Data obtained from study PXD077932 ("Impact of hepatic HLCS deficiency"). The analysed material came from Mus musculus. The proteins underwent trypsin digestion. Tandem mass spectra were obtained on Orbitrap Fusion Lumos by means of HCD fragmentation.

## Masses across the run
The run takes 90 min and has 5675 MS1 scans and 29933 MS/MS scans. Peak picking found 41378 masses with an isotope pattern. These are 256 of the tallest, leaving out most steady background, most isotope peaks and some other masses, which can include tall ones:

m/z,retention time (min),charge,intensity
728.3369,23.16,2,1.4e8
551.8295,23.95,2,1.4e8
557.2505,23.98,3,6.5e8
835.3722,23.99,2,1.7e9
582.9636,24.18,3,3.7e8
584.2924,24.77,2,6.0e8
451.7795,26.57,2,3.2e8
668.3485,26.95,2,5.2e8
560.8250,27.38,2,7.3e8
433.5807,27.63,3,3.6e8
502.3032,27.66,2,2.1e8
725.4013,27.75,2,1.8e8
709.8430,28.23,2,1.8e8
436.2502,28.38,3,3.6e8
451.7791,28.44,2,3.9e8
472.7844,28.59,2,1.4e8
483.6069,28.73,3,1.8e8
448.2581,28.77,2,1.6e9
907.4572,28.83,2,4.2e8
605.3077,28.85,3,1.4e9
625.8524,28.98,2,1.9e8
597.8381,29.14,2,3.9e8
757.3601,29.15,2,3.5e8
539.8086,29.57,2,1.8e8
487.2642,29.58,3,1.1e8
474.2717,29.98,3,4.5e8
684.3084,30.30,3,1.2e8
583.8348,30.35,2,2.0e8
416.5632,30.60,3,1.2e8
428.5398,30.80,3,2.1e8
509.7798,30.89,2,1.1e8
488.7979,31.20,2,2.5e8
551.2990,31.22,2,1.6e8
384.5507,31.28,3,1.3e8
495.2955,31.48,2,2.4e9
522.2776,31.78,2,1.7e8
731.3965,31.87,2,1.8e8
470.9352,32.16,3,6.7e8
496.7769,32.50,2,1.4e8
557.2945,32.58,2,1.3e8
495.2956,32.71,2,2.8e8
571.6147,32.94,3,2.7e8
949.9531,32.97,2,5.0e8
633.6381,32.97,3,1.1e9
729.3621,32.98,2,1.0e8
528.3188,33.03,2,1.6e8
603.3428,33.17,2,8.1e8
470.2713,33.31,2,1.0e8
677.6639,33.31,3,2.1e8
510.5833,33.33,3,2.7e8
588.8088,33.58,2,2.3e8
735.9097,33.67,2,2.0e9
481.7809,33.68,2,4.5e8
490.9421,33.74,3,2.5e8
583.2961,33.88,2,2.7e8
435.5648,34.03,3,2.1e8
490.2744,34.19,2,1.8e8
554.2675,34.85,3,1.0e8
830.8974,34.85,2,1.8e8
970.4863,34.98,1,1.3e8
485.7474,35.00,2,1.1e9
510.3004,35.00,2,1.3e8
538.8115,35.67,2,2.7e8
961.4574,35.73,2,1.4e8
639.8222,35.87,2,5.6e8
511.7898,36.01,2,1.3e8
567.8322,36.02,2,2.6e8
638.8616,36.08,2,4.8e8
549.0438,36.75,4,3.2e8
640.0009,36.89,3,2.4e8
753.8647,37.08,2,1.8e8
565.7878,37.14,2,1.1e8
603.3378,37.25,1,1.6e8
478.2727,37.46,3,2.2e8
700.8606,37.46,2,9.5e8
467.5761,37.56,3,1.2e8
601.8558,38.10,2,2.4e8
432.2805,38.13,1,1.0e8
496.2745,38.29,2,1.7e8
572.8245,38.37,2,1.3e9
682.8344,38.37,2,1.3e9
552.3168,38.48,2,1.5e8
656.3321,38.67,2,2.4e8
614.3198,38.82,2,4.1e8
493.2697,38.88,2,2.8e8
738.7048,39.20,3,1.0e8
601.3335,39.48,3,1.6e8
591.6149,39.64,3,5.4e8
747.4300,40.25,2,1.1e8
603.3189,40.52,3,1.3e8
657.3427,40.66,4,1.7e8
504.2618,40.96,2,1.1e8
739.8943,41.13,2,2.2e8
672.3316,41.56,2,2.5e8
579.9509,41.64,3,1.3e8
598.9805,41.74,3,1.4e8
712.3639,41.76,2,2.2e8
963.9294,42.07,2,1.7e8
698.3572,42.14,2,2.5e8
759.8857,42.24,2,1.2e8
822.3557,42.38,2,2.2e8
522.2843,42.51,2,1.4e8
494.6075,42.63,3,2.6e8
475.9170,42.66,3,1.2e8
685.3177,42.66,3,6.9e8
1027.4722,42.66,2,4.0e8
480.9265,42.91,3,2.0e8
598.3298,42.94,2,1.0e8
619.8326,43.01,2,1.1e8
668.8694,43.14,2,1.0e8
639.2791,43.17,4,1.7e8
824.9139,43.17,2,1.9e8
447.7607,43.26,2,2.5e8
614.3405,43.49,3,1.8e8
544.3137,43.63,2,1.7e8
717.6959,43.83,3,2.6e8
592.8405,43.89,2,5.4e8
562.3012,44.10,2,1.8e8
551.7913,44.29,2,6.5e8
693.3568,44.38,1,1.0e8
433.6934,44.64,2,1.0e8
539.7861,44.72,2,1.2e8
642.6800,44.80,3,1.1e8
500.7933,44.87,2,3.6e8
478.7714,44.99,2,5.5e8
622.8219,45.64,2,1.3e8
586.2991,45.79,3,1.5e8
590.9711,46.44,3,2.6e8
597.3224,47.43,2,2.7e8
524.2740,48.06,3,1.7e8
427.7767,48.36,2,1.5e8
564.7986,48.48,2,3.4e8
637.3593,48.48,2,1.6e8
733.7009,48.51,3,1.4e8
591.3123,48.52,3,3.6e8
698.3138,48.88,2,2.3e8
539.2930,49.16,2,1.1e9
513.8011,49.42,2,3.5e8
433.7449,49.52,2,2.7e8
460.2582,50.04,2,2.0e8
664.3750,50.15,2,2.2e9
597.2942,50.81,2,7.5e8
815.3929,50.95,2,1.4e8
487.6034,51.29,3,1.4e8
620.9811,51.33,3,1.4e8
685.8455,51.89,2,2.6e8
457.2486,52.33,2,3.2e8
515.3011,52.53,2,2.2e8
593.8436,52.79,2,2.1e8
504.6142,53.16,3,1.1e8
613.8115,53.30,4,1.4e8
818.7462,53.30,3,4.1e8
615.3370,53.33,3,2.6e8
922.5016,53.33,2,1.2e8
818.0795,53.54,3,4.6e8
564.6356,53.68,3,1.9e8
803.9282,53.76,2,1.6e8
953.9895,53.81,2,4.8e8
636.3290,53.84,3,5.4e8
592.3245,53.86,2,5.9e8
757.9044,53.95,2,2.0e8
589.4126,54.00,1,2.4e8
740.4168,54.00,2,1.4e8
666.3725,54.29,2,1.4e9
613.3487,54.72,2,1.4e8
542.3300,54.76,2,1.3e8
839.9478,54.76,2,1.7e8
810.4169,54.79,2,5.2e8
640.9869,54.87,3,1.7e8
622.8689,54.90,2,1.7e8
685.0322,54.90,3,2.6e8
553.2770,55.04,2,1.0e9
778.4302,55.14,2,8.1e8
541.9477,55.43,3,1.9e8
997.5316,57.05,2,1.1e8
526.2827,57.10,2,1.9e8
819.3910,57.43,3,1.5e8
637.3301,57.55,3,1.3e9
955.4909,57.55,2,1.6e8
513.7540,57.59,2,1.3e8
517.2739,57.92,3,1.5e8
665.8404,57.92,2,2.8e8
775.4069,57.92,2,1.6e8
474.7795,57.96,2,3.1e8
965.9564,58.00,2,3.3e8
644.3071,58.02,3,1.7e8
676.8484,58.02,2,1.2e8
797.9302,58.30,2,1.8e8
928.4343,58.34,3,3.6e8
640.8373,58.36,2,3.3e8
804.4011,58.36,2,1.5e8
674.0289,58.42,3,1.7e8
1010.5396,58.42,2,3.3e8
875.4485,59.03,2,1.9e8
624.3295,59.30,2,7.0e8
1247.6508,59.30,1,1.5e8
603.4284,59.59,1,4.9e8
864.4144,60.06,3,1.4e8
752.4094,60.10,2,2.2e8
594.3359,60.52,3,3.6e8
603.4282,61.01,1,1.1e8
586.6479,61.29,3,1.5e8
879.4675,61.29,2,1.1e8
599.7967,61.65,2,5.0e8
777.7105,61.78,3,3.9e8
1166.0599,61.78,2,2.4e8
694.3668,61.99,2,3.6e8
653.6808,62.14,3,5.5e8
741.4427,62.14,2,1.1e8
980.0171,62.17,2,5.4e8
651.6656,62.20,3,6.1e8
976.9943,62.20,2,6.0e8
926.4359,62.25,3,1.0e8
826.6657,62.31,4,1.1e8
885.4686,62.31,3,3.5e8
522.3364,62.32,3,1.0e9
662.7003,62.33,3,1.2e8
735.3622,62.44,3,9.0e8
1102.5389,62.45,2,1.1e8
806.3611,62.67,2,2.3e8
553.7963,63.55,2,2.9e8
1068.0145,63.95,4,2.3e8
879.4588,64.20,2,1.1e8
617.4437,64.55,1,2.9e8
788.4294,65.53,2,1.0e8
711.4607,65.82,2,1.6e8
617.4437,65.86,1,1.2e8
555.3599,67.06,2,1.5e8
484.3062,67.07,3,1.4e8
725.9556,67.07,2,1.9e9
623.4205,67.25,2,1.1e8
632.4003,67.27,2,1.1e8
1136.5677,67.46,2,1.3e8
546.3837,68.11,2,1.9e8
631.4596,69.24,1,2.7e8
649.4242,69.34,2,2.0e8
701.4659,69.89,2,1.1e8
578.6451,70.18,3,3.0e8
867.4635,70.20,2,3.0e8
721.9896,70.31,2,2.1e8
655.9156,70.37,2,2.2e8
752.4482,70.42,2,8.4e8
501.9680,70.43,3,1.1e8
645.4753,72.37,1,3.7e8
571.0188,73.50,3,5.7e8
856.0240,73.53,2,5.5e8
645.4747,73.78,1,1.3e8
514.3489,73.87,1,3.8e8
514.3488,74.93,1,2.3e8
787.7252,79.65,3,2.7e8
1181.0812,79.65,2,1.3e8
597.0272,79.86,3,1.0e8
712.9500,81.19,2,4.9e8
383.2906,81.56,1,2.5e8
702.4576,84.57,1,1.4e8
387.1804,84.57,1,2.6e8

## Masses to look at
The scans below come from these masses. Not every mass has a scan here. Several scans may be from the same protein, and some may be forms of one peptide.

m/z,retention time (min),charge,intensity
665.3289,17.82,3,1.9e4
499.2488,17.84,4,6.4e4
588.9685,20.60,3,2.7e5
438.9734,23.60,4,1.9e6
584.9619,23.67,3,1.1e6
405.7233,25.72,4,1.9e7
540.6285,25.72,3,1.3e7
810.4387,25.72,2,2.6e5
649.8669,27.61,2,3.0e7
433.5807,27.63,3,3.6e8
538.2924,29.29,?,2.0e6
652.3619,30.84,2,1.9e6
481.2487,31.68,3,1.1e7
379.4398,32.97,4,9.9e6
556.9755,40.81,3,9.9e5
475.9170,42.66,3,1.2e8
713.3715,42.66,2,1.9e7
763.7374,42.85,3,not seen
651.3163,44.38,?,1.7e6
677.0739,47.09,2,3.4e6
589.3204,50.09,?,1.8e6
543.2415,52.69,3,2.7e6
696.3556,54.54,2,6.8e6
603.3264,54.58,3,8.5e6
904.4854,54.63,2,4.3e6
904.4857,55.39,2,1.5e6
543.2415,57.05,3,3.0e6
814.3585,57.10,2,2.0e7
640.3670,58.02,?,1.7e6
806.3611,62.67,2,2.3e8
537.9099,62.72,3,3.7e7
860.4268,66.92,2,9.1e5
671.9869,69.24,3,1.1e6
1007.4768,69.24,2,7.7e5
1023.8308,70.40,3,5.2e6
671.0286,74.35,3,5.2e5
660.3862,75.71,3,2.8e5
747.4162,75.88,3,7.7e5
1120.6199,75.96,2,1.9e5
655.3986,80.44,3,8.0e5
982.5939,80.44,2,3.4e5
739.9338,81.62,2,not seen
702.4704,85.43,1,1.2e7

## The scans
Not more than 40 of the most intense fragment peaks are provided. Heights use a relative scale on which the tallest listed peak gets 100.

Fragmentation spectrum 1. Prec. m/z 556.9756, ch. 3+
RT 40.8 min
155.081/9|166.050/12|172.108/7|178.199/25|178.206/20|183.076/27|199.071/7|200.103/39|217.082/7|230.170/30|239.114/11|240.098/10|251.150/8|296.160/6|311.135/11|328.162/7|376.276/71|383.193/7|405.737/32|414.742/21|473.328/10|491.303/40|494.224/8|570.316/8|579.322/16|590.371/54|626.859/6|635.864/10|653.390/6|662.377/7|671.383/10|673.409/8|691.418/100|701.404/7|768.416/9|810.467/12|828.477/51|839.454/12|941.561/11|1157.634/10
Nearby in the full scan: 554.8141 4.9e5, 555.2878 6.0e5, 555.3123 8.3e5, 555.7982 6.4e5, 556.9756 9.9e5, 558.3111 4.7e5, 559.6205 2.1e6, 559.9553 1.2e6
Explained peaks: y1+ (376.276), y2+ (491.303), y3+ (590.371), y4+ (691.418), y5+ (828.477), y5++ (414.742), y6+ (941.561), y8+ (1157.634), y8++ (579.322), y9++ (635.864), y10++ (671.383), b2+ (200.103), b3+ (328.162), y4-H2O+ (673.409), y5-H2O+ (810.467), y5-H2O++ (405.737), y8-H2O++ (570.316), y9-H2O++ (626.859), y10-H2O++ (662.377), b2-NH3+ (183.076), b3-NH3+ (311.135), a2+ (172.108), internal SE-H2O (199.071), internal SE (217.082), internal HT (239.114), internal LH (251.150), cleaved tag (230.170)
Suggested sequence: AQQALSELHTVDK[TMT6plex] (prob. 0.99)
Protein: E3 ubiquitin-protein ligase UBR4 (Ubr4, A2AN08)

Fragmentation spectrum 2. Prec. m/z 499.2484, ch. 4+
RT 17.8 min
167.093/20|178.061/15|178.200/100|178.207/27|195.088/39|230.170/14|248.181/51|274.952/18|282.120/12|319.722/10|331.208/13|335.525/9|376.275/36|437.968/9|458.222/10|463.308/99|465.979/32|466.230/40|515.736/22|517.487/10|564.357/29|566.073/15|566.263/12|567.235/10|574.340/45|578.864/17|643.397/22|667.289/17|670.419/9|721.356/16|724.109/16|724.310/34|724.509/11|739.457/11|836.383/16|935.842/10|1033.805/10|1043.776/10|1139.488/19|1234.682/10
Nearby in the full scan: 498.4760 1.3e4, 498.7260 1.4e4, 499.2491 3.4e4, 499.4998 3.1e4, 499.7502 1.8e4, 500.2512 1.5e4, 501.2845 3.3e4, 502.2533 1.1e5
Explained peaks: y1+ (376.275), y2+ (463.308), y3+ (564.357), y4++ (331.208), b7++ (458.222), b8++ (515.736), b9++ (566.263), b11++ (667.289), y4-H2O+ (643.397), cleaved tag (230.170)
Suggested sequence: [TMT6plex]-GHSTSTDDTSDPTSK[TMT6plex] (prob. 0.99)
Protein: Carboxypeptidase D (Cpd, O89001)

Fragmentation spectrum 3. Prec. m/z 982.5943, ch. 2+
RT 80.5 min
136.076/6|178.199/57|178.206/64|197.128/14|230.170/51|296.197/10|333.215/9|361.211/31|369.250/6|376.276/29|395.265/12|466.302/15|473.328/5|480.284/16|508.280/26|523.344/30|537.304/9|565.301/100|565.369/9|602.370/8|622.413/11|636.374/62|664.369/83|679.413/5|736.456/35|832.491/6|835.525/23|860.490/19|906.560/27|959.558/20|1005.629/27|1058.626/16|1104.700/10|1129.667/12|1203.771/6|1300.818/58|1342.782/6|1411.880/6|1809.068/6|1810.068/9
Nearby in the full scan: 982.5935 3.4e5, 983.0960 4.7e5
Explained peaks: y1+ (376.276), y2+ (523.344), y3+ (622.413), y4+ (736.456), y5+ (835.525), y6+ (906.560), y7+ (1005.629), y8+ (1104.700), y9+ (1203.771), y10+ (1300.818), b1+ (361.211), b2+ (508.280), b3+ (565.301), b4+ (664.369), b6+ (860.490), b7+ (959.558), b8+ (1058.626), b9+ (1129.667), b11+ (1342.782), a1+ (333.215), a2+ (480.284), a3+ (537.304), a4+ (636.374), a6+ (832.491), internal VP (197.128), internal VPV (296.197), internal VVVA (369.250), internal VPVV (395.265), internal PVVVA (466.302), internal PVVVAV (565.369), cleaved tag (230.170)
Suggested sequence: [TMT6plex]-MFGVPVVVAVNVFK[TMT6plex] (prob. 0.99)
Protein: C-1-tetrahydrofolate synthase, cytoplasmic (Mthfd1, Q922D8)

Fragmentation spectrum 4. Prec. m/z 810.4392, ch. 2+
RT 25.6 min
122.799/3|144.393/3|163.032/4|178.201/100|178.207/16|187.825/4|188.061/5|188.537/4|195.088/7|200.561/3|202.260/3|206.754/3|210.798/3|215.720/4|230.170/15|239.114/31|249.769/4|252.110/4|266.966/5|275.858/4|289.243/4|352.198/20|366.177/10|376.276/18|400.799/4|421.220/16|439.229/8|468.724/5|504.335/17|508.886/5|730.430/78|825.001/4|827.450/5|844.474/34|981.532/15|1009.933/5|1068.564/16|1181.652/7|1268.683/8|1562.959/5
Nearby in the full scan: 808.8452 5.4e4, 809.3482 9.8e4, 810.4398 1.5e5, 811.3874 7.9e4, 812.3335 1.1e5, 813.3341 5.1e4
Explained peaks: y1+ (376.276), y2+ (504.335), y4+ (730.430), y5+ (844.474), y6+ (981.532), y7+ (1068.564), y8+ (1181.652), y9+ (1268.683), b2+ (239.114), b3+ (352.198), b4+ (439.229), y5-NH3+ (827.450), b4-H2O+ (421.220), internal HN (252.110), cleaved tag (230.170)
Suggested sequence: THLSLSHNPEQK[TMT6plex] (prob. 0.99)
Protein: C-1-tetrahydrofolate synthase, cytoplasmic (Mthfd1, Q922D8)

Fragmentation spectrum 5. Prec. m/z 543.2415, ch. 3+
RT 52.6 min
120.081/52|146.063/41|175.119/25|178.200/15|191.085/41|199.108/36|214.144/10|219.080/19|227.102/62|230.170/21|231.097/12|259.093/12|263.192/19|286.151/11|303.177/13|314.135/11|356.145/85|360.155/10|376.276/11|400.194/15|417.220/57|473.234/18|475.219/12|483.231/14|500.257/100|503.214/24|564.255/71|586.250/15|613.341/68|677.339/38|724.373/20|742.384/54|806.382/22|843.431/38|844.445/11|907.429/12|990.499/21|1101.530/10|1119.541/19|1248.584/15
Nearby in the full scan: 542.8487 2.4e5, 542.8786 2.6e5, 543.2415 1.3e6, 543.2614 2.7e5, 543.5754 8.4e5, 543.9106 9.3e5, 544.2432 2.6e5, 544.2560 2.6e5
Explained peaks: y1+ (175.119), y2+ (303.177), y3+ (417.220), y4+ (564.255), y5+ (677.339), y6+ (806.382), y7+ (907.429), b2+ (219.080), y2-NH3+ (286.151), y3-NH3+ (400.194), y4-CH4SO+ (500.257), y5-CH4SO+ (613.341), y6-CH4SO+ (742.384), y7-CH4SO+ (843.431), y8-CH4SO+ (990.499), y9-CH4SO+ (1119.541), y10-CH4SO+ (1248.584), a2+ (191.085), internal SPE (314.135), internal PEE (356.145), internal PEEF (503.214), Imm-F (120.081)
Suggested sequence: MSPEEFTEIM[Oxidation]NQR (prob. 0.99)
Protein: Hydroxymethylglutaryl-CoA synthase, mitochondrial (Hmgcs2, P54869)

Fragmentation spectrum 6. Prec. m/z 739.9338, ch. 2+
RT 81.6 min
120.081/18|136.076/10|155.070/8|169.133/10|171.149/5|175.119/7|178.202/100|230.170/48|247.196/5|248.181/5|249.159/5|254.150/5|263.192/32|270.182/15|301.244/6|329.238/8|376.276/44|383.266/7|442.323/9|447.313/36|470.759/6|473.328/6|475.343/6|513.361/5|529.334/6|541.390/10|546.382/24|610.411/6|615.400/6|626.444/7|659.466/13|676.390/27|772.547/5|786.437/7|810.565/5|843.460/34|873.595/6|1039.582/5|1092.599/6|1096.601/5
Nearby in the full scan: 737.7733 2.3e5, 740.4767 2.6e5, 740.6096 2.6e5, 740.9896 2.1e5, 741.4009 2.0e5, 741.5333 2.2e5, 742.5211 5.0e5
Explained peaks: none
Suggested sequence: no confident match

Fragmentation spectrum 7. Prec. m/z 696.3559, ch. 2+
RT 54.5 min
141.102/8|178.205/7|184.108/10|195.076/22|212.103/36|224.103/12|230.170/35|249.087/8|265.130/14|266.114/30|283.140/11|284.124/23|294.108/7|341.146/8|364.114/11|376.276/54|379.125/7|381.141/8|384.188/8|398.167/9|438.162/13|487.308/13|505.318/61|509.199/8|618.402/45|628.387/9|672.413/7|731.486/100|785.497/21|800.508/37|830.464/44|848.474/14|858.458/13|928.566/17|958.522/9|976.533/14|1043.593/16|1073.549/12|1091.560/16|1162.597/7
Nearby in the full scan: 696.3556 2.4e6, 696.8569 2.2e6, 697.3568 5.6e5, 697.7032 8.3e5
Explained peaks: none
Suggested sequence: no reliable match

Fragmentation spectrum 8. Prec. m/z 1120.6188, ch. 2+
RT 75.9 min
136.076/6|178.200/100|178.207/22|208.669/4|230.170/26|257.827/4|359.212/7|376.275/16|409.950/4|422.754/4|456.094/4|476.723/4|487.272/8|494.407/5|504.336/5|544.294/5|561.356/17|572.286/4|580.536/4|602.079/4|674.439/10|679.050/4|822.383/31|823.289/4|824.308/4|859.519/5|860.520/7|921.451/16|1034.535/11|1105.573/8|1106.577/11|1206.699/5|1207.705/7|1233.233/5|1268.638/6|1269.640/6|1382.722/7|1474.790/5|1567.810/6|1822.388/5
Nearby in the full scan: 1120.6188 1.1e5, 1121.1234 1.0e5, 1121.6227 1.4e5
Explained peaks: y1+ (376.275), y2+ (504.336), y3+ (561.356), y4+ (674.439), y6+ (859.519), y9+ (1206.699), b1+ (359.212), b2+ (487.272), b3+ (544.294), b5+ (822.383), b6+ (921.451), b7+ (1034.535), b8+ (1105.573), b9+ (1268.638), Imm-Y (136.076), cleaved tag (230.170), b8+ M+1 (1106.577), b9+ M+1 (1269.640)
Suggested sequence: [TMT6plex]-EQGYDVIAYLANIGQK[TMT6plex] (prob. 0.99)
Protein: Argininosuccinate synthase (Ass1, P16460)

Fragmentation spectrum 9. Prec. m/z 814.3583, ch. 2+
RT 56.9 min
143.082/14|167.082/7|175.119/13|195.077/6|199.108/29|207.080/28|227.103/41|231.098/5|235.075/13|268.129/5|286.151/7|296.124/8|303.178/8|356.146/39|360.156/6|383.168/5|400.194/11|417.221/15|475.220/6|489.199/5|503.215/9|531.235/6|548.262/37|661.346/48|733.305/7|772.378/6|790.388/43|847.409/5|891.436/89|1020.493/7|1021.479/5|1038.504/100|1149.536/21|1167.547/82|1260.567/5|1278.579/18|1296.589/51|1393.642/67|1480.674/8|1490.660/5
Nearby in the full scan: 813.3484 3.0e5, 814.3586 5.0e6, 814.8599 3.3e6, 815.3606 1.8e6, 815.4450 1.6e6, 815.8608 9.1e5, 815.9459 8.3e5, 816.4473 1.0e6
Same neutral mass as scan 5, at another charge, but 4 min later. A modification may sit on another residue here, which would move the fragments between the two sites. Recurring here: scan 5's y1+, y2+ and y3+.
Explained peaks: y1+ (175.119), y2+ (303.178), y3+ (417.221), y4+ (548.262), y5+ (661.346), y6+ (790.388), y7+ (891.436), y8+ (1038.504), y9+ (1167.547), y10+ (1296.589), y11+ (1393.642), y12+ (1480.674), b2+ (235.075), y2-NH3+ (286.151), y3-NH3+ (400.194), y4-NH3+ (531.235), y6-H2O+ (772.378), y8-H2O+ (1020.493), y8-NH3+ (1021.479), y9-H2O+ (1149.536), y10-H2O+ (1278.579), b3-CH4SO+ (268.129), a2+ (207.080), internal PE-CO (199.108), internal PE (227.103), internal TE (231.098), internal PEE (356.146), internal TEIM (475.220), internal PEEF (503.215), internal PEEFTE (733.305)
Suggested sequence: M[Oxidation]SPEEFTEIMNQR (prob. 0.99)
Protein: Hydroxymethylglutaryl-CoA synthase, mitochondrial (Hmgcs2, P54869)

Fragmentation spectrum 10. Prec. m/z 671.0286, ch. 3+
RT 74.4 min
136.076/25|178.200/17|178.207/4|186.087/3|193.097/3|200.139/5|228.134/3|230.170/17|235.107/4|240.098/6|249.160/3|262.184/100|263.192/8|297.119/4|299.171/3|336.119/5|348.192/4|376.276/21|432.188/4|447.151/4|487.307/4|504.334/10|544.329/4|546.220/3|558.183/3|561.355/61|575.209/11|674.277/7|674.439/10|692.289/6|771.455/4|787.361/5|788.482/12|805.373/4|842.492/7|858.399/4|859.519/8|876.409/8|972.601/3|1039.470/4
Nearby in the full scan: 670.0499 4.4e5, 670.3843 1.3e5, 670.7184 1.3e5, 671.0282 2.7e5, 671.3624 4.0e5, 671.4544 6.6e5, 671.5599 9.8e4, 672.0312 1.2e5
Relative to scan 8, this peptide measures about 229.16 Da lighter. Shared peaks include scan 8's y1+, y2+, y3+, y4+ and y6+. Shifted by that mass: scan 8's b6+ to 692.289, b7+ to 805.373, b8+ to 876.409, b9+ to 1039.470.
Explained peaks: y1+ (376.276), y2+ (504.334), y3+ (561.355), y4+ (674.439), y5+ (788.482), y6+ (859.519), y7+ (972.601), b6+ (692.289), b7+ (805.373), b8+ (876.409), b9+ (1039.470), y2-NH3+ (487.307), y3-NH3+ (544.329), y5-NH3+ (771.455), y6-NH3+ (842.492), b2-H2O+ (240.098), b3-H2O+ (297.119), b5-H2O+ (575.209), b6-H2O+ (674.277), b7-H2O+ (787.361), b8-H2O+ (858.399), internal QG (186.087), internal NI-CO (200.139), internal NI (228.134), internal AY (235.107), internal LAN (299.171), internal GYD (336.119), internal IAY (348.192), Imm-Y (136.076), cleaved tag (230.170)
Suggested sequence: EQGYDVIAYLANIGQK[TMT6plex] (prob. 0.99)
Protein: Argininosuccinate synthase (Ass1, P16460)

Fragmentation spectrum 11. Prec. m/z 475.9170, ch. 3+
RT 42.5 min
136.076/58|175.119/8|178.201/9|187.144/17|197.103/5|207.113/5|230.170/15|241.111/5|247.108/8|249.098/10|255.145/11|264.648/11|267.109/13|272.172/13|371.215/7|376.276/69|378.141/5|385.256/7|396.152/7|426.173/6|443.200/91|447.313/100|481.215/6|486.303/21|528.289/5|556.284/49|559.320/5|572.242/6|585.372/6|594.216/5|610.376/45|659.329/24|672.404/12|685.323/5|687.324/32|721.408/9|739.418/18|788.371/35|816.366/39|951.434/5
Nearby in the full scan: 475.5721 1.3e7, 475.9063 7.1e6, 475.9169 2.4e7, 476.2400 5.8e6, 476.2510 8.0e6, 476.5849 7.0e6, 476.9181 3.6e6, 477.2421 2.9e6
Explained peaks: y1+ (376.276), y2+ (447.313), y3+ (610.376), y4+ (739.418), b4+ (443.200), b5+ (556.284), b6+ (687.324), b7+ (816.366), y4-H2O+ (721.408), b2-NH3+ (197.103), b4-NH3+ (426.173), b8-H2O++ (481.215), a5+ (528.289), a6+ (659.329), a7+ (788.371), Imm-Y (136.076), cleaved tag (230.170)
Suggested sequence: GRNDLMEYAK[TMT6plex] (prob. 0.99)
Protein: Argininosuccinate synthase (Ass1, P16460)

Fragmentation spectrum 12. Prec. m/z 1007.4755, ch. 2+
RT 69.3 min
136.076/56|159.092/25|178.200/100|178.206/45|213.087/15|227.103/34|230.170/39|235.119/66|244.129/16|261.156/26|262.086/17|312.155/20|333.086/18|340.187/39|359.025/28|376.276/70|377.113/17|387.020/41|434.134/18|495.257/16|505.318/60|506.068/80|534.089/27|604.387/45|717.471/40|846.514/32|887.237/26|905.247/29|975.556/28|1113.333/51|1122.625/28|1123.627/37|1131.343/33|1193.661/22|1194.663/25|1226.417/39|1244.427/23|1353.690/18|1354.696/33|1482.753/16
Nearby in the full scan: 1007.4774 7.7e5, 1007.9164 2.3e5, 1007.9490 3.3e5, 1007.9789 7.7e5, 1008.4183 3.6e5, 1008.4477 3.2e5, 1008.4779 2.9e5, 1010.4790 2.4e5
Explained peaks: y1+ (376.276), y2+ (505.318), y3+ (604.387), y4+ (717.471), y5+ (846.514), y6+ (975.556), y7+ (1122.625), y8+ (1193.661), y9+ (1353.690), b2+ (262.086), b3+ (377.113), b4+ (434.134), internal C[Carbamidomethyl]DG (333.086), cleaved tag (230.170), y7+ M+1 (1123.627), y8+ M+1 (1194.663)
Suggested sequence: TC[Carbamidomethyl]DGVQC[Carbamidomethyl]AFEELVEK[TMT6plex] (prob. 0.99)
Protein: Ras-related protein Rab-18 (Rab18, P35293)

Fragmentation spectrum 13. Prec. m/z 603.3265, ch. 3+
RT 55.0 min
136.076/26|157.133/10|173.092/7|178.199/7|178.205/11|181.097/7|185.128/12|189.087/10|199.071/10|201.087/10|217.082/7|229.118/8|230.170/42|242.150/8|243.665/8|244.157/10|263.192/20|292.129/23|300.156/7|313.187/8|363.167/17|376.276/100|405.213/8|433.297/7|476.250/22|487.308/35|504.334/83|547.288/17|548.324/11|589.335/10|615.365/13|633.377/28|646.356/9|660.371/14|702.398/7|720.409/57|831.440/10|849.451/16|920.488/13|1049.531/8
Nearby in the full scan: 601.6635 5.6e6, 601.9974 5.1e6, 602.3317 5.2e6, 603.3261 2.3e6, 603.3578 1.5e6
Explained peaks: y1+ (376.276), y2+ (504.334), y3+ (633.377), y4+ (720.409), y5+ (849.451), y6+ (920.488), y7+ (1049.531), b2+ (185.128), b4+ (476.250), b5+ (589.335), b6+ (660.371), y2-NH3+ (487.308), y2-NH3++ (244.157), y3-H2O+ (615.365), y4-H2O+ (702.398), y5-H2O+ (831.440), a2+ (157.133), internal EA-CO (173.092), internal ES-CO (189.087), internal ES-H2O (199.071), internal EA (201.087), internal ES (217.082), internal VE (229.118), internal QL (242.150), internal YQ (292.129), internal AVE (300.156), internal QLA (313.187), internal AYQ (363.167), internal YQL (405.213), Imm-Y (136.076), cleaved tag (230.170)
Suggested sequence: IAYQLAVEAESEQK[TMT6plex] (prob. 0.99)
Protein: Coatomer subunit beta' (Copb2, O55029)

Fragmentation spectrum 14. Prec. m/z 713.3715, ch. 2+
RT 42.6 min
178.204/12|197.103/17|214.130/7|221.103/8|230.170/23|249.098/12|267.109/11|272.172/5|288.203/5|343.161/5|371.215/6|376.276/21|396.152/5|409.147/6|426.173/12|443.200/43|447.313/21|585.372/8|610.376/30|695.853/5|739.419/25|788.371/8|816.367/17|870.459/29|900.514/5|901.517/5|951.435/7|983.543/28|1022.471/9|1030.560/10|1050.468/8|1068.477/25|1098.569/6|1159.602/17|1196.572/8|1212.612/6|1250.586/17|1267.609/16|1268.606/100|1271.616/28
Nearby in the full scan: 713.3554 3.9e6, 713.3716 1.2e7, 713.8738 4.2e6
The same neutral mass as scan 11, at another charge and at about the same time. Recurring here: that scan's b4+, b7+, y1+, y2+, y3+ and y4+.
Explained peaks: y1+ (376.276), y2+ (447.313), y3+ (610.376), y4+ (739.419), y5+ (870.459), y6+ (983.543), y7+ (1098.569), y8+ (1212.612), b2+ (214.130), b4+ (443.200), b7+ (816.367), b9+ (1050.468), b2-NH3+ (197.103), b4-NH3+ (426.173), a7+ (788.371), a9+ (1022.471), internal NDL (343.161), cleaved tag (230.170)
Suggested sequence: GRNDLMEYAK[TMT6plex] (prob. 0.99)
Protein: Argininosuccinate synthase (Ass1, P16460)

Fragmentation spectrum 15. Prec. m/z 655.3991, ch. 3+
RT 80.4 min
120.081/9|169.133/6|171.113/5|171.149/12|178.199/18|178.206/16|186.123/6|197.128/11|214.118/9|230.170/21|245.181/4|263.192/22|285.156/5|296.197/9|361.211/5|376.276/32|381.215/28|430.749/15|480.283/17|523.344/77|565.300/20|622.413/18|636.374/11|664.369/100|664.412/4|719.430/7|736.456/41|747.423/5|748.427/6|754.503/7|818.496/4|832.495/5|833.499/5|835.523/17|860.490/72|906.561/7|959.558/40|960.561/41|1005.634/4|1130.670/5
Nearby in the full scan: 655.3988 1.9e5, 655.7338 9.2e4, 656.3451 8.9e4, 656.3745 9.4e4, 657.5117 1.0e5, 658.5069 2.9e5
Same neutral mass as scan 3, at another charge and at about the same time. Recurring here: that scan's b7+, y1+, y2+, y3+, y4+, y5+, y6+ and y7+.
Explained peaks: y1+ (376.276), y2+ (523.344), y3+ (622.413), y4+ (736.456), y5+ (835.523), y6+ (906.561), y7+ (1005.634), b1+ (361.211), b3+ (565.300), b4+ (664.369), b6+ (860.490), b7+ (959.558), y4-NH3+ (719.430), y5-NH3+ (818.496), a2+ (480.283), a4+ (636.374), a6+ (832.495), internal VP-CO (169.133), internal VA (171.113), internal VN-CO (186.123), internal VP (197.128), internal VN (214.118), internal AVN (285.156), internal VPV (296.197), Imm-F (120.081), cleaved tag (230.170), b7+ M+1 (960.561)
Suggested sequence: [TMT6plex]-MFGVPVVVAVNVFK[TMT6plex] (prob. 0.99)
Protein: C-1-tetrahydrofolate synthase, cytoplasmic (Mthfd1, Q922D8)

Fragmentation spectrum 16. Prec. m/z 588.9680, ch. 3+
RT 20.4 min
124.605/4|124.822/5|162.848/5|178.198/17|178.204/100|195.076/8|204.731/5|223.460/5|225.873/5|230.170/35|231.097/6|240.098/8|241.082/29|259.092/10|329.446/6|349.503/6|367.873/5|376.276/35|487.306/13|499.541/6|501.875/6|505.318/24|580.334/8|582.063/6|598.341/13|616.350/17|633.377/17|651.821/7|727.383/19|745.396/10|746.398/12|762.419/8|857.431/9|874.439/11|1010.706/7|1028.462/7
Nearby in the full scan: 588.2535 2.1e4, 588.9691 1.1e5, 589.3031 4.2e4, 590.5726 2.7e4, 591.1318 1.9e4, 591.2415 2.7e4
Explained peaks: y1+ (376.276), y2+ (505.318), y3+ (633.377), y4+ (762.419), b2+ (259.092), b3+ (616.350), b4+ (745.396), b5+ (874.439), y2-H2O+ (487.306), b2-H2O+ (241.082), b3-H2O+ (598.341), b4-H2O+ (727.383), a2+ (231.097), cleaved tag (230.170)
Suggested sequence: EEK[TMT6plex]EEEEQEK[TMT6plex] (prob. 0.99)
Protein: Caldesmon 1 (Cald1, E9QA16)

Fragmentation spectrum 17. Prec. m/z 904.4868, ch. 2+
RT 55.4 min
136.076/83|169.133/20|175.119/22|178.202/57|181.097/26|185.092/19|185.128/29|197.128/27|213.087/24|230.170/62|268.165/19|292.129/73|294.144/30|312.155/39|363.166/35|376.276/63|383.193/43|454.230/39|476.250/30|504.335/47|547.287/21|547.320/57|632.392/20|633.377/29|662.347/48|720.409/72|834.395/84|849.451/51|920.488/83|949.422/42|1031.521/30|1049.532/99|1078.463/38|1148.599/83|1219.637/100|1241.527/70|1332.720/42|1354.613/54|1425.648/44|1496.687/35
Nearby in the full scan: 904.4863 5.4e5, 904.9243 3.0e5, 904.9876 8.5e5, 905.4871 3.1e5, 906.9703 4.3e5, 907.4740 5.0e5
Same neutral mass as scan 13, at another charge and at about the same time. Shared peaks include that scan's b4+, y1+, y2+, y3+, y4+, y5+, y6+ and y7+.
Explained peaks: y1+ (376.276), y2+ (504.335), y3+ (633.377), y4+ (720.409), y5+ (849.451), y6+ (920.488), y7+ (1049.532), y8+ (1148.599), y9+ (1219.637), y10+ (1332.720), b2+ (185.128), b4+ (476.250), y7-H2O+ (1031.521), internal YQ (292.129), internal AYQ (363.166), Imm-Y (136.076), cleaved tag (230.170)
Suggested sequence: IAYQLAVEAESEQK[TMT6plex] (prob. 0.99)
Protein: Coatomer subunit beta' (Copb2, O55029)

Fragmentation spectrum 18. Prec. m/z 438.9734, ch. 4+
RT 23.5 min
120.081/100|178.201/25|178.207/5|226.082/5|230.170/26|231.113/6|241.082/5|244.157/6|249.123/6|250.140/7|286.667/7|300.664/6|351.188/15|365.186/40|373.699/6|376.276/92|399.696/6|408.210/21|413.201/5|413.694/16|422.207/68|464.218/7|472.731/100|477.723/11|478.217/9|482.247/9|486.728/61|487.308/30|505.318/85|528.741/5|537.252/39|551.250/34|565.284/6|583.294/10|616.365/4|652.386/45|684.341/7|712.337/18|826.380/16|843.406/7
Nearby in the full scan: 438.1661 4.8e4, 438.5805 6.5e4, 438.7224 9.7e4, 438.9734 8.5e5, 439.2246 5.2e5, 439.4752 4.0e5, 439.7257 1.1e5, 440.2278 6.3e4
Explained peaks: y1+ (376.276), y2+ (505.318), y3+ (652.386), b4++ (250.140), b5++ (300.664), b6++ (365.186), b7+ (843.406), b7++ (422.207), b8++ (486.728), b9++ (551.250), y2-H2O+ (487.308), y2-H2O++ (244.157), b4-NH3+ (482.247), b5-NH3+ (583.294), b6-NH3+ (712.337), b7-NH3+ (826.380), b7-H2O++ (413.201), b7-NH3++ (413.694), b8-H2O++ (477.723), b8-NH3++ (478.217), Imm-F (120.081), cleaved tag (230.170)
Suggested sequence: RRGETENEEFEK[TMT6plex] (prob. 0.99)
Protein: Caldesmon 1 (Cald1, E9QA16)

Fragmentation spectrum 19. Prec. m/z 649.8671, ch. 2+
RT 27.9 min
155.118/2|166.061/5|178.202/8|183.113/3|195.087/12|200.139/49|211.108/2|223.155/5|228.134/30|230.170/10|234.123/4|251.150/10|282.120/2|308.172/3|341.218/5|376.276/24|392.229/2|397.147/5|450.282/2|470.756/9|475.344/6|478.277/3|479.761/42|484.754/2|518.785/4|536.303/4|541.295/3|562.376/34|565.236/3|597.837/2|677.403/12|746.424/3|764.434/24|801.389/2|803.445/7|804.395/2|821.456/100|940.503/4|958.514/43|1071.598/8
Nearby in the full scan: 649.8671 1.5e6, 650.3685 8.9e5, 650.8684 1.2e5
Explained peaks: y1+ (376.276), y2+ (475.344), y3+ (562.376), y4+ (677.403), y5+ (764.434), y6+ (821.456), y7+ (958.514), y7++ (479.761), y8+ (1071.598), y8++ (536.303), b2+ (228.134), b3+ (341.218), b4+ (478.277), y5-H2O+ (746.424), y6-H2O+ (803.445), y7-H2O+ (940.503), y7-H2O++ (470.756), b2-NH3+ (211.108), a2+ (200.139), a4+ (450.282), internal HG (195.087), internal IH-CO (223.155), internal IH (251.150), internal HGS (282.120), internal IHG (308.172), internal HGSD (397.147), cleaved tag (230.170)
Suggested sequence: NIIHGSDSVK[TMT6plex] (prob. 0.99)
Protein: Nucleoside diphosphate kinase A (Nme1, P15532)

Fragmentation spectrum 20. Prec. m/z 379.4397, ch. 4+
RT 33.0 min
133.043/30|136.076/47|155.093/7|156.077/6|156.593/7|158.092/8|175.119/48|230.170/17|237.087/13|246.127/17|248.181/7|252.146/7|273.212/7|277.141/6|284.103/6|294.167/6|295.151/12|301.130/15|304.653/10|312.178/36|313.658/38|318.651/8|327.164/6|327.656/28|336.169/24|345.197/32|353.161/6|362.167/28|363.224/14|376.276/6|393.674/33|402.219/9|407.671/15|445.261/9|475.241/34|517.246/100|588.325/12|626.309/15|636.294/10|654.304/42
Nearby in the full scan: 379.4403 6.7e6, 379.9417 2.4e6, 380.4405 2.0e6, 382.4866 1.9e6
Explained peaks: y1+ (175.119), y2+ (312.178), y2++ (156.593), y3+ (475.241), y4+ (588.325), b1+ (345.197), b2+ (402.219), b3+ (517.246), b4+ (654.304), b4++ (327.656), b5++ (407.671), y1-NH3+ (158.092), y2-H2O+ (294.167), y2-NH3+ (295.151), b4-H2O+ (636.294), b4-H2O++ (318.651), a4+ (626.309), internal YH (301.130), Imm-C(cam) (133.043), Imm-Y (136.076), cleaved tag (230.170)
Suggested sequence: [TMT6plex]-N[Deamidated]GDHC[Carbamidomethyl]LLYHR (prob. 0.99)
Protein: Ectonucleotide pyrophosphatase/phosphodiesterase family member 3 (Enpp3, Q6DYE8)

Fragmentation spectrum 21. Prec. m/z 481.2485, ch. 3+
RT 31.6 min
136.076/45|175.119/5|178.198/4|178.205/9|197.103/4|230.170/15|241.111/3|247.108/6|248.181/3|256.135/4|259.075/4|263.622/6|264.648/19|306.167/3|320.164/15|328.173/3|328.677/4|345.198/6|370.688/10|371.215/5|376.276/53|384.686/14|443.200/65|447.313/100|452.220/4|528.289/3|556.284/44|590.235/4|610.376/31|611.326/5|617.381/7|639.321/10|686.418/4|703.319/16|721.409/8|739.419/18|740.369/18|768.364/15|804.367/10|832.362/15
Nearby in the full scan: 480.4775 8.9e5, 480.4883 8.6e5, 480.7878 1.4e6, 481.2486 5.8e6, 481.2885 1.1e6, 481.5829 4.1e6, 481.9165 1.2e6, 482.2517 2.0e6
Against scan 11, the neutral mass is about 15.99 Da heavier. Recurring here: that scan's b4+, b5+, y1+, y2+, y3+ and y4+. Shifted by that mass: scan 11's b6+ to 703.319, b7+ to 832.362.
Explained peaks: y1+ (376.276), y2+ (447.313), y3+ (610.376), y4+ (739.419), b3+ (328.173), b4+ (443.200), b5+ (556.284), b6+ (703.319), b7+ (832.362), y4-H2O+ (721.409), b2-NH3+ (197.103), b6-CH4SO+ (639.321), b7-CH4SO+ (768.364), a5+ (528.289), a7+ (804.367), Imm-Y (136.076), cleaved tag (230.170)
Suggested sequence: GRNDLM[Oxidation]EYAK[TMT6plex] (prob. 0.99)
Protein: Argininosuccinate synthase (Ass1, P16460)

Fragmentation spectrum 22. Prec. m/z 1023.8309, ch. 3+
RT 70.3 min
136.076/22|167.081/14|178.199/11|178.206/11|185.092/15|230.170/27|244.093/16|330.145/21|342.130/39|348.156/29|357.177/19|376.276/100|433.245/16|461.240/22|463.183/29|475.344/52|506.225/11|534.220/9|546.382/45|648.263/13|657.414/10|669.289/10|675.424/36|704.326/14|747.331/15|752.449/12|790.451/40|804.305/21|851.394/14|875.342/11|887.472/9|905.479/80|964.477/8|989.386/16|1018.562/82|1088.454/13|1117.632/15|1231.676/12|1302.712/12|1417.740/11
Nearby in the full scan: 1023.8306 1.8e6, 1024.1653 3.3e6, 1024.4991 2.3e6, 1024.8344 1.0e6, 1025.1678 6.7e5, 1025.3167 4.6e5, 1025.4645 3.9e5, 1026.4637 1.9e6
Explained peaks: y1+ (376.276), y2+ (475.344), y3+ (546.382), y4+ (675.424), y5+ (790.451), y6+ (905.479), y7+ (1018.562), y8+ (1117.632), y9+ (1231.676), y10+ (1302.712), y11+ (1417.740), b2+ (244.093), b3+ (357.177), b6+ (704.326), b8+ (964.477), y4-H2O+ (657.414), y6-H2O+ (887.472), internal PS-H2O (167.081), internal PS (185.092), internal PSY-H2O (330.145), internal PED (342.130), internal PSY (348.156), internal LPSY (461.240), internal DPSY (463.183), internal PSYDA (534.220), internal PSYDAN (648.263), Imm-Y (136.076), cleaved tag (230.170)
Suggested sequence: QDLPSYLFPEDPSYDANVIDDEAVK[TMT6plex] (prob. 0.98)
Protein: 5'-AMP-activated protein kinase catalytic subunit alpha-2 (Prkaa2, Q8BRK8)

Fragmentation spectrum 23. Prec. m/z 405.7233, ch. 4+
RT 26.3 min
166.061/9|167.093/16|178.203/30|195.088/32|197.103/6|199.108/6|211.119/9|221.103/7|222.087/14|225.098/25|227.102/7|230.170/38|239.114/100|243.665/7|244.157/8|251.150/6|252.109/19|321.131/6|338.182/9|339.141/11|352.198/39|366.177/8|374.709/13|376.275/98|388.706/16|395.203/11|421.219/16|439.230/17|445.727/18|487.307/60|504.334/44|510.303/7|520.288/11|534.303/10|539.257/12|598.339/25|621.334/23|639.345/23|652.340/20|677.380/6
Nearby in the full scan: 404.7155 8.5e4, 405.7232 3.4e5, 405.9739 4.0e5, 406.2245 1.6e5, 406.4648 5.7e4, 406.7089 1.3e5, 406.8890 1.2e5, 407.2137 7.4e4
Same neutral mass as scan 4, in a different charge state. Recurring here: that scan's b2+, b3+, b4+, y1+ and y2+.
Explained peaks: y1+ (376.275), y2+ (504.334), b2+ (239.114), b3+ (352.198), b4+ (439.230), b6+ (639.345), b7++ (388.706), b8++ (445.727), y2-NH3+ (487.307), y2-NH3++ (244.157), b2-H2O+ (221.103), b4-H2O+ (421.219), b5-H2O+ (534.303), b6-H2O+ (621.334), a2+ (211.119), internal SH-CO (197.103), internal PE-CO (199.108), internal SH (225.098), internal PE (227.102), internal HL (251.150), internal HN (252.109), internal SHN-H2O (321.131), internal HLS (338.182), internal SHN (339.141), cleaved tag (230.170)
Suggested sequence: THLSLSHNPEQK[TMT6plex] (prob. 0.99)
Protein: C-1-tetrahydrofolate synthase, cytoplasmic (Mthfd1, Q922D8)

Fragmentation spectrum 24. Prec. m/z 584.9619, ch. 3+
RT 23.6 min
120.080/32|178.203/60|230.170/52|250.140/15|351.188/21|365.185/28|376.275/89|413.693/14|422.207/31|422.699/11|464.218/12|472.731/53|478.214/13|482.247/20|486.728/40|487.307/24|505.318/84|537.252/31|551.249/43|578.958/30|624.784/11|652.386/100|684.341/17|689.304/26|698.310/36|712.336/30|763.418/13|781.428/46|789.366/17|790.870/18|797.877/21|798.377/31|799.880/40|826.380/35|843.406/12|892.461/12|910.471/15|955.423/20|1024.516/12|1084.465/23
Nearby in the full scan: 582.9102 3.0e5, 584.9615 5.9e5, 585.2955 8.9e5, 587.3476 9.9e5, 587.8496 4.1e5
Same neutral mass as scan 18, in a different charge state and at about the same time. The peaks in common include scan 18's b6++, b7+, b7++, b8++, b9++, y1+, y2+ and y3+.
Explained peaks: y1+ (376.275), y2+ (505.318), y3+ (652.386), y4+ (781.428), y5+ (910.471), y6+ (1024.516), b4++ (250.140), b6++ (365.185), b7+ (843.406), b7++ (422.207), b8++ (486.728), b9++ (551.249), b10++ (624.784), b11++ (689.304), y2-H2O+ (487.307), y4-H2O+ (763.418), y5-H2O+ (892.461), b4-NH3+ (482.247), b6-NH3+ (712.336), b7-NH3+ (826.380), b7-NH3++ (413.693), b8-NH3+ (955.423), b8-NH3++ (478.214), b9-NH3+ (1084.465), precursor-H2O+++ (578.958), Imm-F (120.080), cleaved tag (230.170)
Suggested sequence: RRGETENEEFEK[TMT6plex] (prob. 0.99)
Protein: Caldesmon 1 (Cald1, E9QA16)

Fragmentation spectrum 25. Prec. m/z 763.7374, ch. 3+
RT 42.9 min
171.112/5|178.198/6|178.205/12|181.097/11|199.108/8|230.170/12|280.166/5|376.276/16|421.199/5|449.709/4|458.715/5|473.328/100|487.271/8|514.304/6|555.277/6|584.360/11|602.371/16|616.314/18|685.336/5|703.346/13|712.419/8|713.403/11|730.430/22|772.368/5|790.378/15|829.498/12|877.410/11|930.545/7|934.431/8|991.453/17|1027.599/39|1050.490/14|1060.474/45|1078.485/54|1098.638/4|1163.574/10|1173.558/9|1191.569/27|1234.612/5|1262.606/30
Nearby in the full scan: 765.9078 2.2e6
Explained peaks: y1+ (376.276), y2+ (473.328), y3+ (602.371), y4+ (730.430), y5+ (829.498), y6+ (930.545), y7+ (1027.599), y7++ (514.304), y8+ (1098.638), b2+ (487.271), b3+ (616.314), b4+ (703.346), b5+ (790.378), b6+ (877.410), b7+ (934.431), b8+ (991.453), b9+ (1078.485), b10+ (1191.569), b11+ (1262.606), y3-H2O+ (584.360), y4-H2O+ (712.419), y4-NH3+ (713.403), b4-H2O+ (685.336), b5-H2O+ (772.368), b9-H2O+ (1060.474), b10-H2O+ (1173.558), a9+ (1050.490), a10+ (1163.574), a11+ (1234.612), internal PT-CO (171.112), internal PT-H2O (181.097), internal PT (199.108), internal PTVQE (555.277), cleaved tag (230.170)
Suggested sequence: [TMT6plex]-EQESSSGGSLAPTVQEPK[TMT6plex] (prob. 0.99)
Protein: Protein disulfide-isomerase TMX3 (Tmx3, Q8BXZ1)

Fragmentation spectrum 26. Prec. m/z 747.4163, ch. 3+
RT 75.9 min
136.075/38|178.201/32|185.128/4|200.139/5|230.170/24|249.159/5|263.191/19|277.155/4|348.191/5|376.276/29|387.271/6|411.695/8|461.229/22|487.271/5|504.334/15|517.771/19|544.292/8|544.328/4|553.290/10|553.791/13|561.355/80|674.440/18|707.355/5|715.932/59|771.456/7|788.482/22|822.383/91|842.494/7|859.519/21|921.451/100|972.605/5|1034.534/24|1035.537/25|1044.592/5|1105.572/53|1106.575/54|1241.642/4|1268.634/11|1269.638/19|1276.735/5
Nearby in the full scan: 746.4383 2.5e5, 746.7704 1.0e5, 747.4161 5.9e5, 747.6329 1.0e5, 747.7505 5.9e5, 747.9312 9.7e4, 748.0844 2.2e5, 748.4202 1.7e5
Same neutral mass as scan 8, in a different charge state and at about the same time. The peaks in common include scan 8's b7+, b8+, b9+, y1+, y2+, y3+, y4+ and y6+.
Explained peaks: y1+ (376.276), y2+ (504.334), y3+ (561.355), y4+ (674.440), y5+ (788.482), y6+ (859.519), y7+ (972.605), b2+ (487.271), b3+ (544.292), b4+ (707.355), b5+ (822.383), b6+ (921.451), b7+ (1034.534), b8+ (1105.572), b9+ (1268.634), y3-NH3+ (544.328), y5-NH3+ (771.456), y6-NH3+ (842.494), internal IA (185.128), internal YL-CO (249.159), internal YL (277.155), internal IAY (348.191), Imm-Y (136.075), cleaved tag (230.170), b7+ M+1 (1035.537), b8+ M+1 (1106.575)
Suggested sequence: [TMT6plex]-EQGYDVIAYLANIGQK[TMT6plex] (prob. 0.99)
Protein: Argininosuccinate synthase (Ass1, P16460)

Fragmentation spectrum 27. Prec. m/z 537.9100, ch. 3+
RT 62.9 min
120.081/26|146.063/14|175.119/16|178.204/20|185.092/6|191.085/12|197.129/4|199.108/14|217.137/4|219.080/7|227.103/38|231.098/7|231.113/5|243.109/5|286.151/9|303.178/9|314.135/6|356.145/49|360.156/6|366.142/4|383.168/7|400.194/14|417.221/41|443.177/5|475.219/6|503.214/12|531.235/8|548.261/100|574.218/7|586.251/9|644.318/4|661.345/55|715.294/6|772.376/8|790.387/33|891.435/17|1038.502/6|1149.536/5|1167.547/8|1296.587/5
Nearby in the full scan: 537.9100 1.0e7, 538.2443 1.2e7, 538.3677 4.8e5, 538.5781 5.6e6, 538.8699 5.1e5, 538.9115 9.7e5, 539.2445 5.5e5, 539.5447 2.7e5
Relative to scan 9, the neutral mass is about 15.99 Da lighter. Shared peaks include scan 9's y3+, y4+, y5+, y6+, y7+, y8+, y9+ and y10+. Shifted by that mass: that scan's b2+ to 219.080.
Explained peaks: y1+ (175.119), y2+ (303.178), y3+ (417.221), y4+ (548.261), y5+ (661.345), y6+ (790.387), y7+ (891.435), y8+ (1038.502), y9+ (1167.547), y10+ (1296.587), b2+ (219.080), b5+ (574.218), y2-NH3+ (286.151), y3-NH3+ (400.194), y4-NH3+ (531.235), y5-NH3+ (644.318), y6-H2O+ (772.376), y9-H2O+ (1149.536), a2+ (191.085), internal SP (185.092), internal PE-CO (199.108), internal PE (227.103), internal TE (231.098), internal NQ (243.109), internal SPE (314.135), internal PEE (356.145), internal SPEE (443.177), internal TEIM (475.219), internal PEEF (503.214), Imm-F (120.081)
Suggested sequence: MSPEEFTEIMNQR (prob. 0.99)
Protein: Hydroxymethylglutaryl-CoA synthase, mitochondrial (Hmgcs2, P54869)

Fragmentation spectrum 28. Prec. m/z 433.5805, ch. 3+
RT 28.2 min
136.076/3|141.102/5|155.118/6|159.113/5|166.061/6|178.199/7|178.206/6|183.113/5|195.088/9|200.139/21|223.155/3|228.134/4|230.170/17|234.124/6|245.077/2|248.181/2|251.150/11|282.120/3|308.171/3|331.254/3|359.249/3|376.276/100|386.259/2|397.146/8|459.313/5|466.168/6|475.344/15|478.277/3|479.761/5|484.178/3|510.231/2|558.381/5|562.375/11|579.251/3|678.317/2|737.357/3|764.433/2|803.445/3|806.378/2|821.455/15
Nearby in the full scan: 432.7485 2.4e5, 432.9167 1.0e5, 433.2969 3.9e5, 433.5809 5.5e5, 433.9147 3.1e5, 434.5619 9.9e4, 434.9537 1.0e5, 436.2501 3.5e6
The same neutral mass as scan 19, in a different charge state and at about the same time. The peaks in common include that scan's b2+, b4+, y1+, y2+, y3+, y5+, y6+ and y7++.
Explained peaks: y1+ (376.276), y2+ (475.344), y3+ (562.375), y5+ (764.433), y6+ (821.455), y7++ (479.761), b2+ (228.134), b4+ (478.277), b7+ (737.357), y1-NH3+ (359.249), y6-H2O+ (803.445), b8-H2O+ (806.378), a2+ (200.139), internal HG (195.088), internal IH-CO (223.155), internal IH (251.150), internal HGS (282.120), internal IHG (308.171), internal HGSD (397.146), cleaved tag (230.170)
Suggested sequence: NIIHGSDSVK[TMT6plex] (prob. 0.99)
Protein: Nucleoside diphosphate kinase A (Nme1, P15532)

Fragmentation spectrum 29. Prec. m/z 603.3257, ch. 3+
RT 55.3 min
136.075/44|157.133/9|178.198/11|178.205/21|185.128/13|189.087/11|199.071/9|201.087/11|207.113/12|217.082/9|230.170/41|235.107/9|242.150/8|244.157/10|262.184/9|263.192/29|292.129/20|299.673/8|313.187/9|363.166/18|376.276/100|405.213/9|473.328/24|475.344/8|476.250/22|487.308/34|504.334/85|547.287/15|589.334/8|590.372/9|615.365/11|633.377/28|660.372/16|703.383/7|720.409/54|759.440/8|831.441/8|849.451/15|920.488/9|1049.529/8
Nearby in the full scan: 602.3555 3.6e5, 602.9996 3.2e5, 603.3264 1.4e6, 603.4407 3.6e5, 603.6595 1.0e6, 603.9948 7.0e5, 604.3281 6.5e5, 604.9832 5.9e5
Same precursor as scan 13 and at about the same time. The peaks in common include scan 13's b6+, y1+, y2+, y3+, y4+, y5+, y6+ and y7+.
Explained peaks: y1+ (376.276), y2+ (504.334), y3+ (633.377), y4+ (720.409), y5+ (849.451), y6+ (920.488), y7+ (1049.529), b2+ (185.128), b4+ (476.250), b5+ (589.334), b6+ (660.372), b7+ (759.440), y2-NH3+ (487.308), y2-NH3++ (244.157), y3-H2O+ (615.365), y4-NH3+ (703.383), y5-H2O+ (831.441), a2+ (157.133), internal ES-CO (189.087), internal ES-H2O (199.071), internal EA (201.087), internal AY-CO (207.113), internal ES (217.082), internal AY (235.107), internal QL (242.150), internal YQ (292.129), internal QLA (313.187), internal AYQ (363.166), internal YQL (405.213), Imm-Y (136.075), cleaved tag (230.170)
Suggested sequence: IAYQLAVEAESEQK[TMT6plex] (prob. 0.99)
Protein: Coatomer subunit beta' (Copb2, O55029)

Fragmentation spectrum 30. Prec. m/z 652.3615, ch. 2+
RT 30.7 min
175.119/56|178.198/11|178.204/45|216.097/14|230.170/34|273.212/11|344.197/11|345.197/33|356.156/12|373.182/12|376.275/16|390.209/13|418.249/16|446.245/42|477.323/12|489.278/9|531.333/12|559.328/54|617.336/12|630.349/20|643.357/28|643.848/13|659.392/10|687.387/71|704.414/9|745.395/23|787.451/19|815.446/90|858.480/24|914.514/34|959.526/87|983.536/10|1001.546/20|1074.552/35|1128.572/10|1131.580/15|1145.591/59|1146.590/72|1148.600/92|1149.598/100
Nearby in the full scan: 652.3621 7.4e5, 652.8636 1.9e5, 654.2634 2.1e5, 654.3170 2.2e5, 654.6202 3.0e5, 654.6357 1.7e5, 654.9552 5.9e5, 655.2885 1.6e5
Explained peaks: y1+ (175.119), y3+ (390.209), y4+ (489.278), y5+ (617.336), y6+ (745.395), y7+ (858.480), y8+ (959.526), b1+ (345.197), b2+ (446.245), b3+ (559.328), b4+ (687.387), b5+ (815.446), b6+ (914.514), b7+ (1001.546), y3-NH3+ (373.182), b7-H2O+ (983.536), a2+ (418.249), a3+ (531.333), a4+ (659.392), a5+ (787.451), precursor-H2O++ (643.357), precursor-NH3++ (643.848), internal SQ (216.097), cleaved tag (230.170)
Suggested sequence: [TMT6plex]-DTIQQVSQR (prob. 0.99)
Protein: Oxidation resistance protein 1 (Oxr1, Q4KMM3)

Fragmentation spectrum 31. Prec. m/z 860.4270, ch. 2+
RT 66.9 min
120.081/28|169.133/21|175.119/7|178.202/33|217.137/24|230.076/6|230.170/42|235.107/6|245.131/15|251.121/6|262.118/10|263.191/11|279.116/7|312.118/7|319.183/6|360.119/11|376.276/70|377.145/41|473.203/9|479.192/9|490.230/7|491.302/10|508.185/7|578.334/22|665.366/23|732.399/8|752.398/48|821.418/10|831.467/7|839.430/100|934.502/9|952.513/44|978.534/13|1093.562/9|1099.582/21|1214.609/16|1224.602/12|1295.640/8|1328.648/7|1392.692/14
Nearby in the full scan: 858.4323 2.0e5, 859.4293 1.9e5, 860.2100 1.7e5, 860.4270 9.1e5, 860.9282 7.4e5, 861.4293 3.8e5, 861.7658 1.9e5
Explained peaks: y1+ (376.276), y2+ (491.302), y3+ (578.334), y4+ (665.366), y5+ (752.398), y6+ (839.430), y7+ (952.513), y8+ (1099.582), y9+ (1214.609), y10+ (1328.648), b2+ (245.131), y6-H2O+ (821.418), y7-H2O+ (934.502), a2+ (217.137), internal ND (230.076), internal MF-CO (251.121), internal FN (262.118), internal MF (279.116), internal FND (377.145), internal NDFL (490.230), internal MFND (508.185), Imm-F (120.081), cleaved tag (230.170)
Suggested sequence: LMFNDFLSSSSDK[TMT6plex] (prob. 0.99)
Protein: Hydroxymethylglutaryl-CoA synthase, mitochondrial (Hmgcs2, P54869)

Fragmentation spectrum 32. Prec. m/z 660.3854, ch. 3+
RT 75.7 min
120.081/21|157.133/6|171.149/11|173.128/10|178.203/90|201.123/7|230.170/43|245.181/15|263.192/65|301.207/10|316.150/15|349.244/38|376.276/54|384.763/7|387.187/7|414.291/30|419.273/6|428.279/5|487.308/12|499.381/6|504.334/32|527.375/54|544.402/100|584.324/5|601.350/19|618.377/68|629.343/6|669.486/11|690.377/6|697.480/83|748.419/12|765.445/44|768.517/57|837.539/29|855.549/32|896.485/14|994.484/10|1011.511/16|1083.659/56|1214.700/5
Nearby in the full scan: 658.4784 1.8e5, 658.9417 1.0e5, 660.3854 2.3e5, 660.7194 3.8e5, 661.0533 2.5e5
Explained peaks: y1+ (376.276), y2+ (504.334), y3+ (618.377), y4+ (765.445), y5+ (896.485), y6+ (1011.511), b1+ (301.207), b2+ (414.291), b3+ (527.375), b4+ (697.480), b4++ (349.244), b5+ (768.517), b5++ (384.763), b6+ (855.549), b6++ (428.279), b8+ (1083.659), b9+ (1214.700), y2-NH3+ (487.308), y3-NH3+ (601.350), y4-NH3+ (748.419), y6-NH3+ (994.484), b6-H2O+ (837.539), b6-H2O++ (419.273), a3+ (499.381), a4+ (669.486), internal SL-CO (173.128), internal SL (201.123), internal SLD (316.150), internal ASLD (387.187), Imm-F (120.081), cleaved tag (230.170)
Suggested sequence: [TMT6plex]-ALLK[Acetyl]ASLDMFNQK[TMT6plex] (prob. 0.90)
Protein: Hydroxymethylglutaryl-CoA synthase, mitochondrial (Hmgcs2, P54869)

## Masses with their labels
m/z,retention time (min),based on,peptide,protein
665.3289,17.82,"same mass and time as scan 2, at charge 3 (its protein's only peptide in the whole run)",[TMT6plex]-GHSTSTDDTSDPTSK[TMT6plex],Cpd (rests on one peptide)
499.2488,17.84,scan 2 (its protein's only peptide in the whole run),[TMT6plex]-GHSTSTDDTSDPTSK[TMT6plex],Cpd (rests on one peptide)
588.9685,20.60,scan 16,EEK[TMT6plex]EEEEQEK[TMT6plex],Cald1
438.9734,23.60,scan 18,RRGETENEEFEK[TMT6plex],Cald1
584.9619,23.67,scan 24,RRGETENEEFEK[TMT6plex],Cald1
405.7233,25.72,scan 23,THLSLSHNPEQK[TMT6plex],Mthfd1
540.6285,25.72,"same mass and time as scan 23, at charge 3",THLSLSHNPEQK[TMT6plex],Mthfd1
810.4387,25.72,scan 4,THLSLSHNPEQK[TMT6plex],Mthfd1
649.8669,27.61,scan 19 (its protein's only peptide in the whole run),NIIHGSDSVK[TMT6plex],Nme1 (rests on one peptide)
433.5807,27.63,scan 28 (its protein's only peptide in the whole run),NIIHGSDSVK[TMT6plex],Nme1 (rests on one peptide)
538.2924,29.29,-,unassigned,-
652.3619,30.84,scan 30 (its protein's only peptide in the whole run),[TMT6plex]-DTIQQVSQR,Oxr1 (rests on one peptide)
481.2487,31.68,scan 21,GRNDLM[Oxidation]EYAK[TMT6plex],Ass1
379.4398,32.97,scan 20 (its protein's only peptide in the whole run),[TMT6plex]-N[Deamidated]GDHC[Carbamidomethyl]LLYHR,Enpp3 (rests on one peptide)
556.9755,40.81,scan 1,AQQALSELHTVDK[TMT6plex],Ubr4
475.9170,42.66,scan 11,GRNDLMEYAK[TMT6plex],Ass1
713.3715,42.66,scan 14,GRNDLMEYAK[TMT6plex],Ass1
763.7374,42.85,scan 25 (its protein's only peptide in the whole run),[TMT6plex]-EQESSSGGSLAPTVQEPK[TMT6plex],Tmx3 (rests on one peptide)
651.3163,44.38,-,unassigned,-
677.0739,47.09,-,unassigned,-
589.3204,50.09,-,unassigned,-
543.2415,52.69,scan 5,MSPEEFTEIM[Oxidation]NQR,Hmgcs2
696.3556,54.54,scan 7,unassigned,-
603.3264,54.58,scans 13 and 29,IAYQLAVEAESEQK[TMT6plex],Copb2
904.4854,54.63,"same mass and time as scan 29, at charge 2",IAYQLAVEAESEQK[TMT6plex],Copb2
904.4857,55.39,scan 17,IAYQLAVEAESEQK[TMT6plex],Copb2
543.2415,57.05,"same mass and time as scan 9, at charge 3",M[Oxidation]SPEEFTEIMNQR,Hmgcs2
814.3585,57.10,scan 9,M[Oxidation]SPEEFTEIMNQR,Hmgcs2
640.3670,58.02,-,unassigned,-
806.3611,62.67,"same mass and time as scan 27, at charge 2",MSPEEFTEIMNQR,Hmgcs2
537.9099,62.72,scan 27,MSPEEFTEIMNQR,Hmgcs2
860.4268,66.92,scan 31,LMFNDFLSSSSDK[TMT6plex],Hmgcs2
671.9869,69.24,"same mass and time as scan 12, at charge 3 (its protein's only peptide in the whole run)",TC[Carbamidomethyl]DGVQC[Carbamidomethyl]AFEELVEK[TMT6plex],Rab18 (rests on one peptide)
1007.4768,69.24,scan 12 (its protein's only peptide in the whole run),TC[Carbamidomethyl]DGVQC[Carbamidomethyl]AFEELVEK[TMT6plex],Rab18 (rests on one peptide)
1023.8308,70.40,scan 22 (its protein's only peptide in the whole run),QDLPSYLFPEDPSYDANVIDDEAVK[TMT6plex],Prkaa2 (rests on one peptide)
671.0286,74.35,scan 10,EQGYDVIAYLANIGQK[TMT6plex],Ass1
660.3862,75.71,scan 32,[TMT6plex]-ALLK[Acetyl]ASLDMFNQK[TMT6plex],Hmgcs2
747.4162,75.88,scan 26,[TMT6plex]-EQGYDVIAYLANIGQK[TMT6plex],Ass1
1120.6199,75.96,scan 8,[TMT6plex]-EQGYDVIAYLANIGQK[TMT6plex],Ass1
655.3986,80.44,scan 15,[TMT6plex]-MFGVPVVVAVNVFK[TMT6plex],Mthfd1
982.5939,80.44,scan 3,[TMT6plex]-MFGVPVVVAVNVFK[TMT6plex],Mthfd1
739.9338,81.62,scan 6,unassigned,-
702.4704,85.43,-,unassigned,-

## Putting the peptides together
- Scans 3, 4, 15 and 23: 2 peptides of C-1-tetrahydrofolate synthase, cytoplasmic (Mthfd1, Q922D8). These scans cover residues 747-760 and 867-878 of its 935 residues.
- Scans 5, 9, 27, 31 and 32: 3 peptides of Hydroxymethylglutaryl-CoA synthase, mitochondrial (Hmgcs2, P54869). These scans cover residues 315-327, 355-367 and 455-467 of its 508 residues.
- Scans 8, 10, 11, 14, 21 and 26: 2 peptides of Argininosuccinate synthase (Ass1, P16460). These scans cover residues 26-41 and 156-165 of its 412 residues.
- Scans 16, 18 and 24: 2 peptides of Caldesmon 1 (Cald1, E9QA16). These scans cover residues 186-195 and 286-297 of its 536 residues.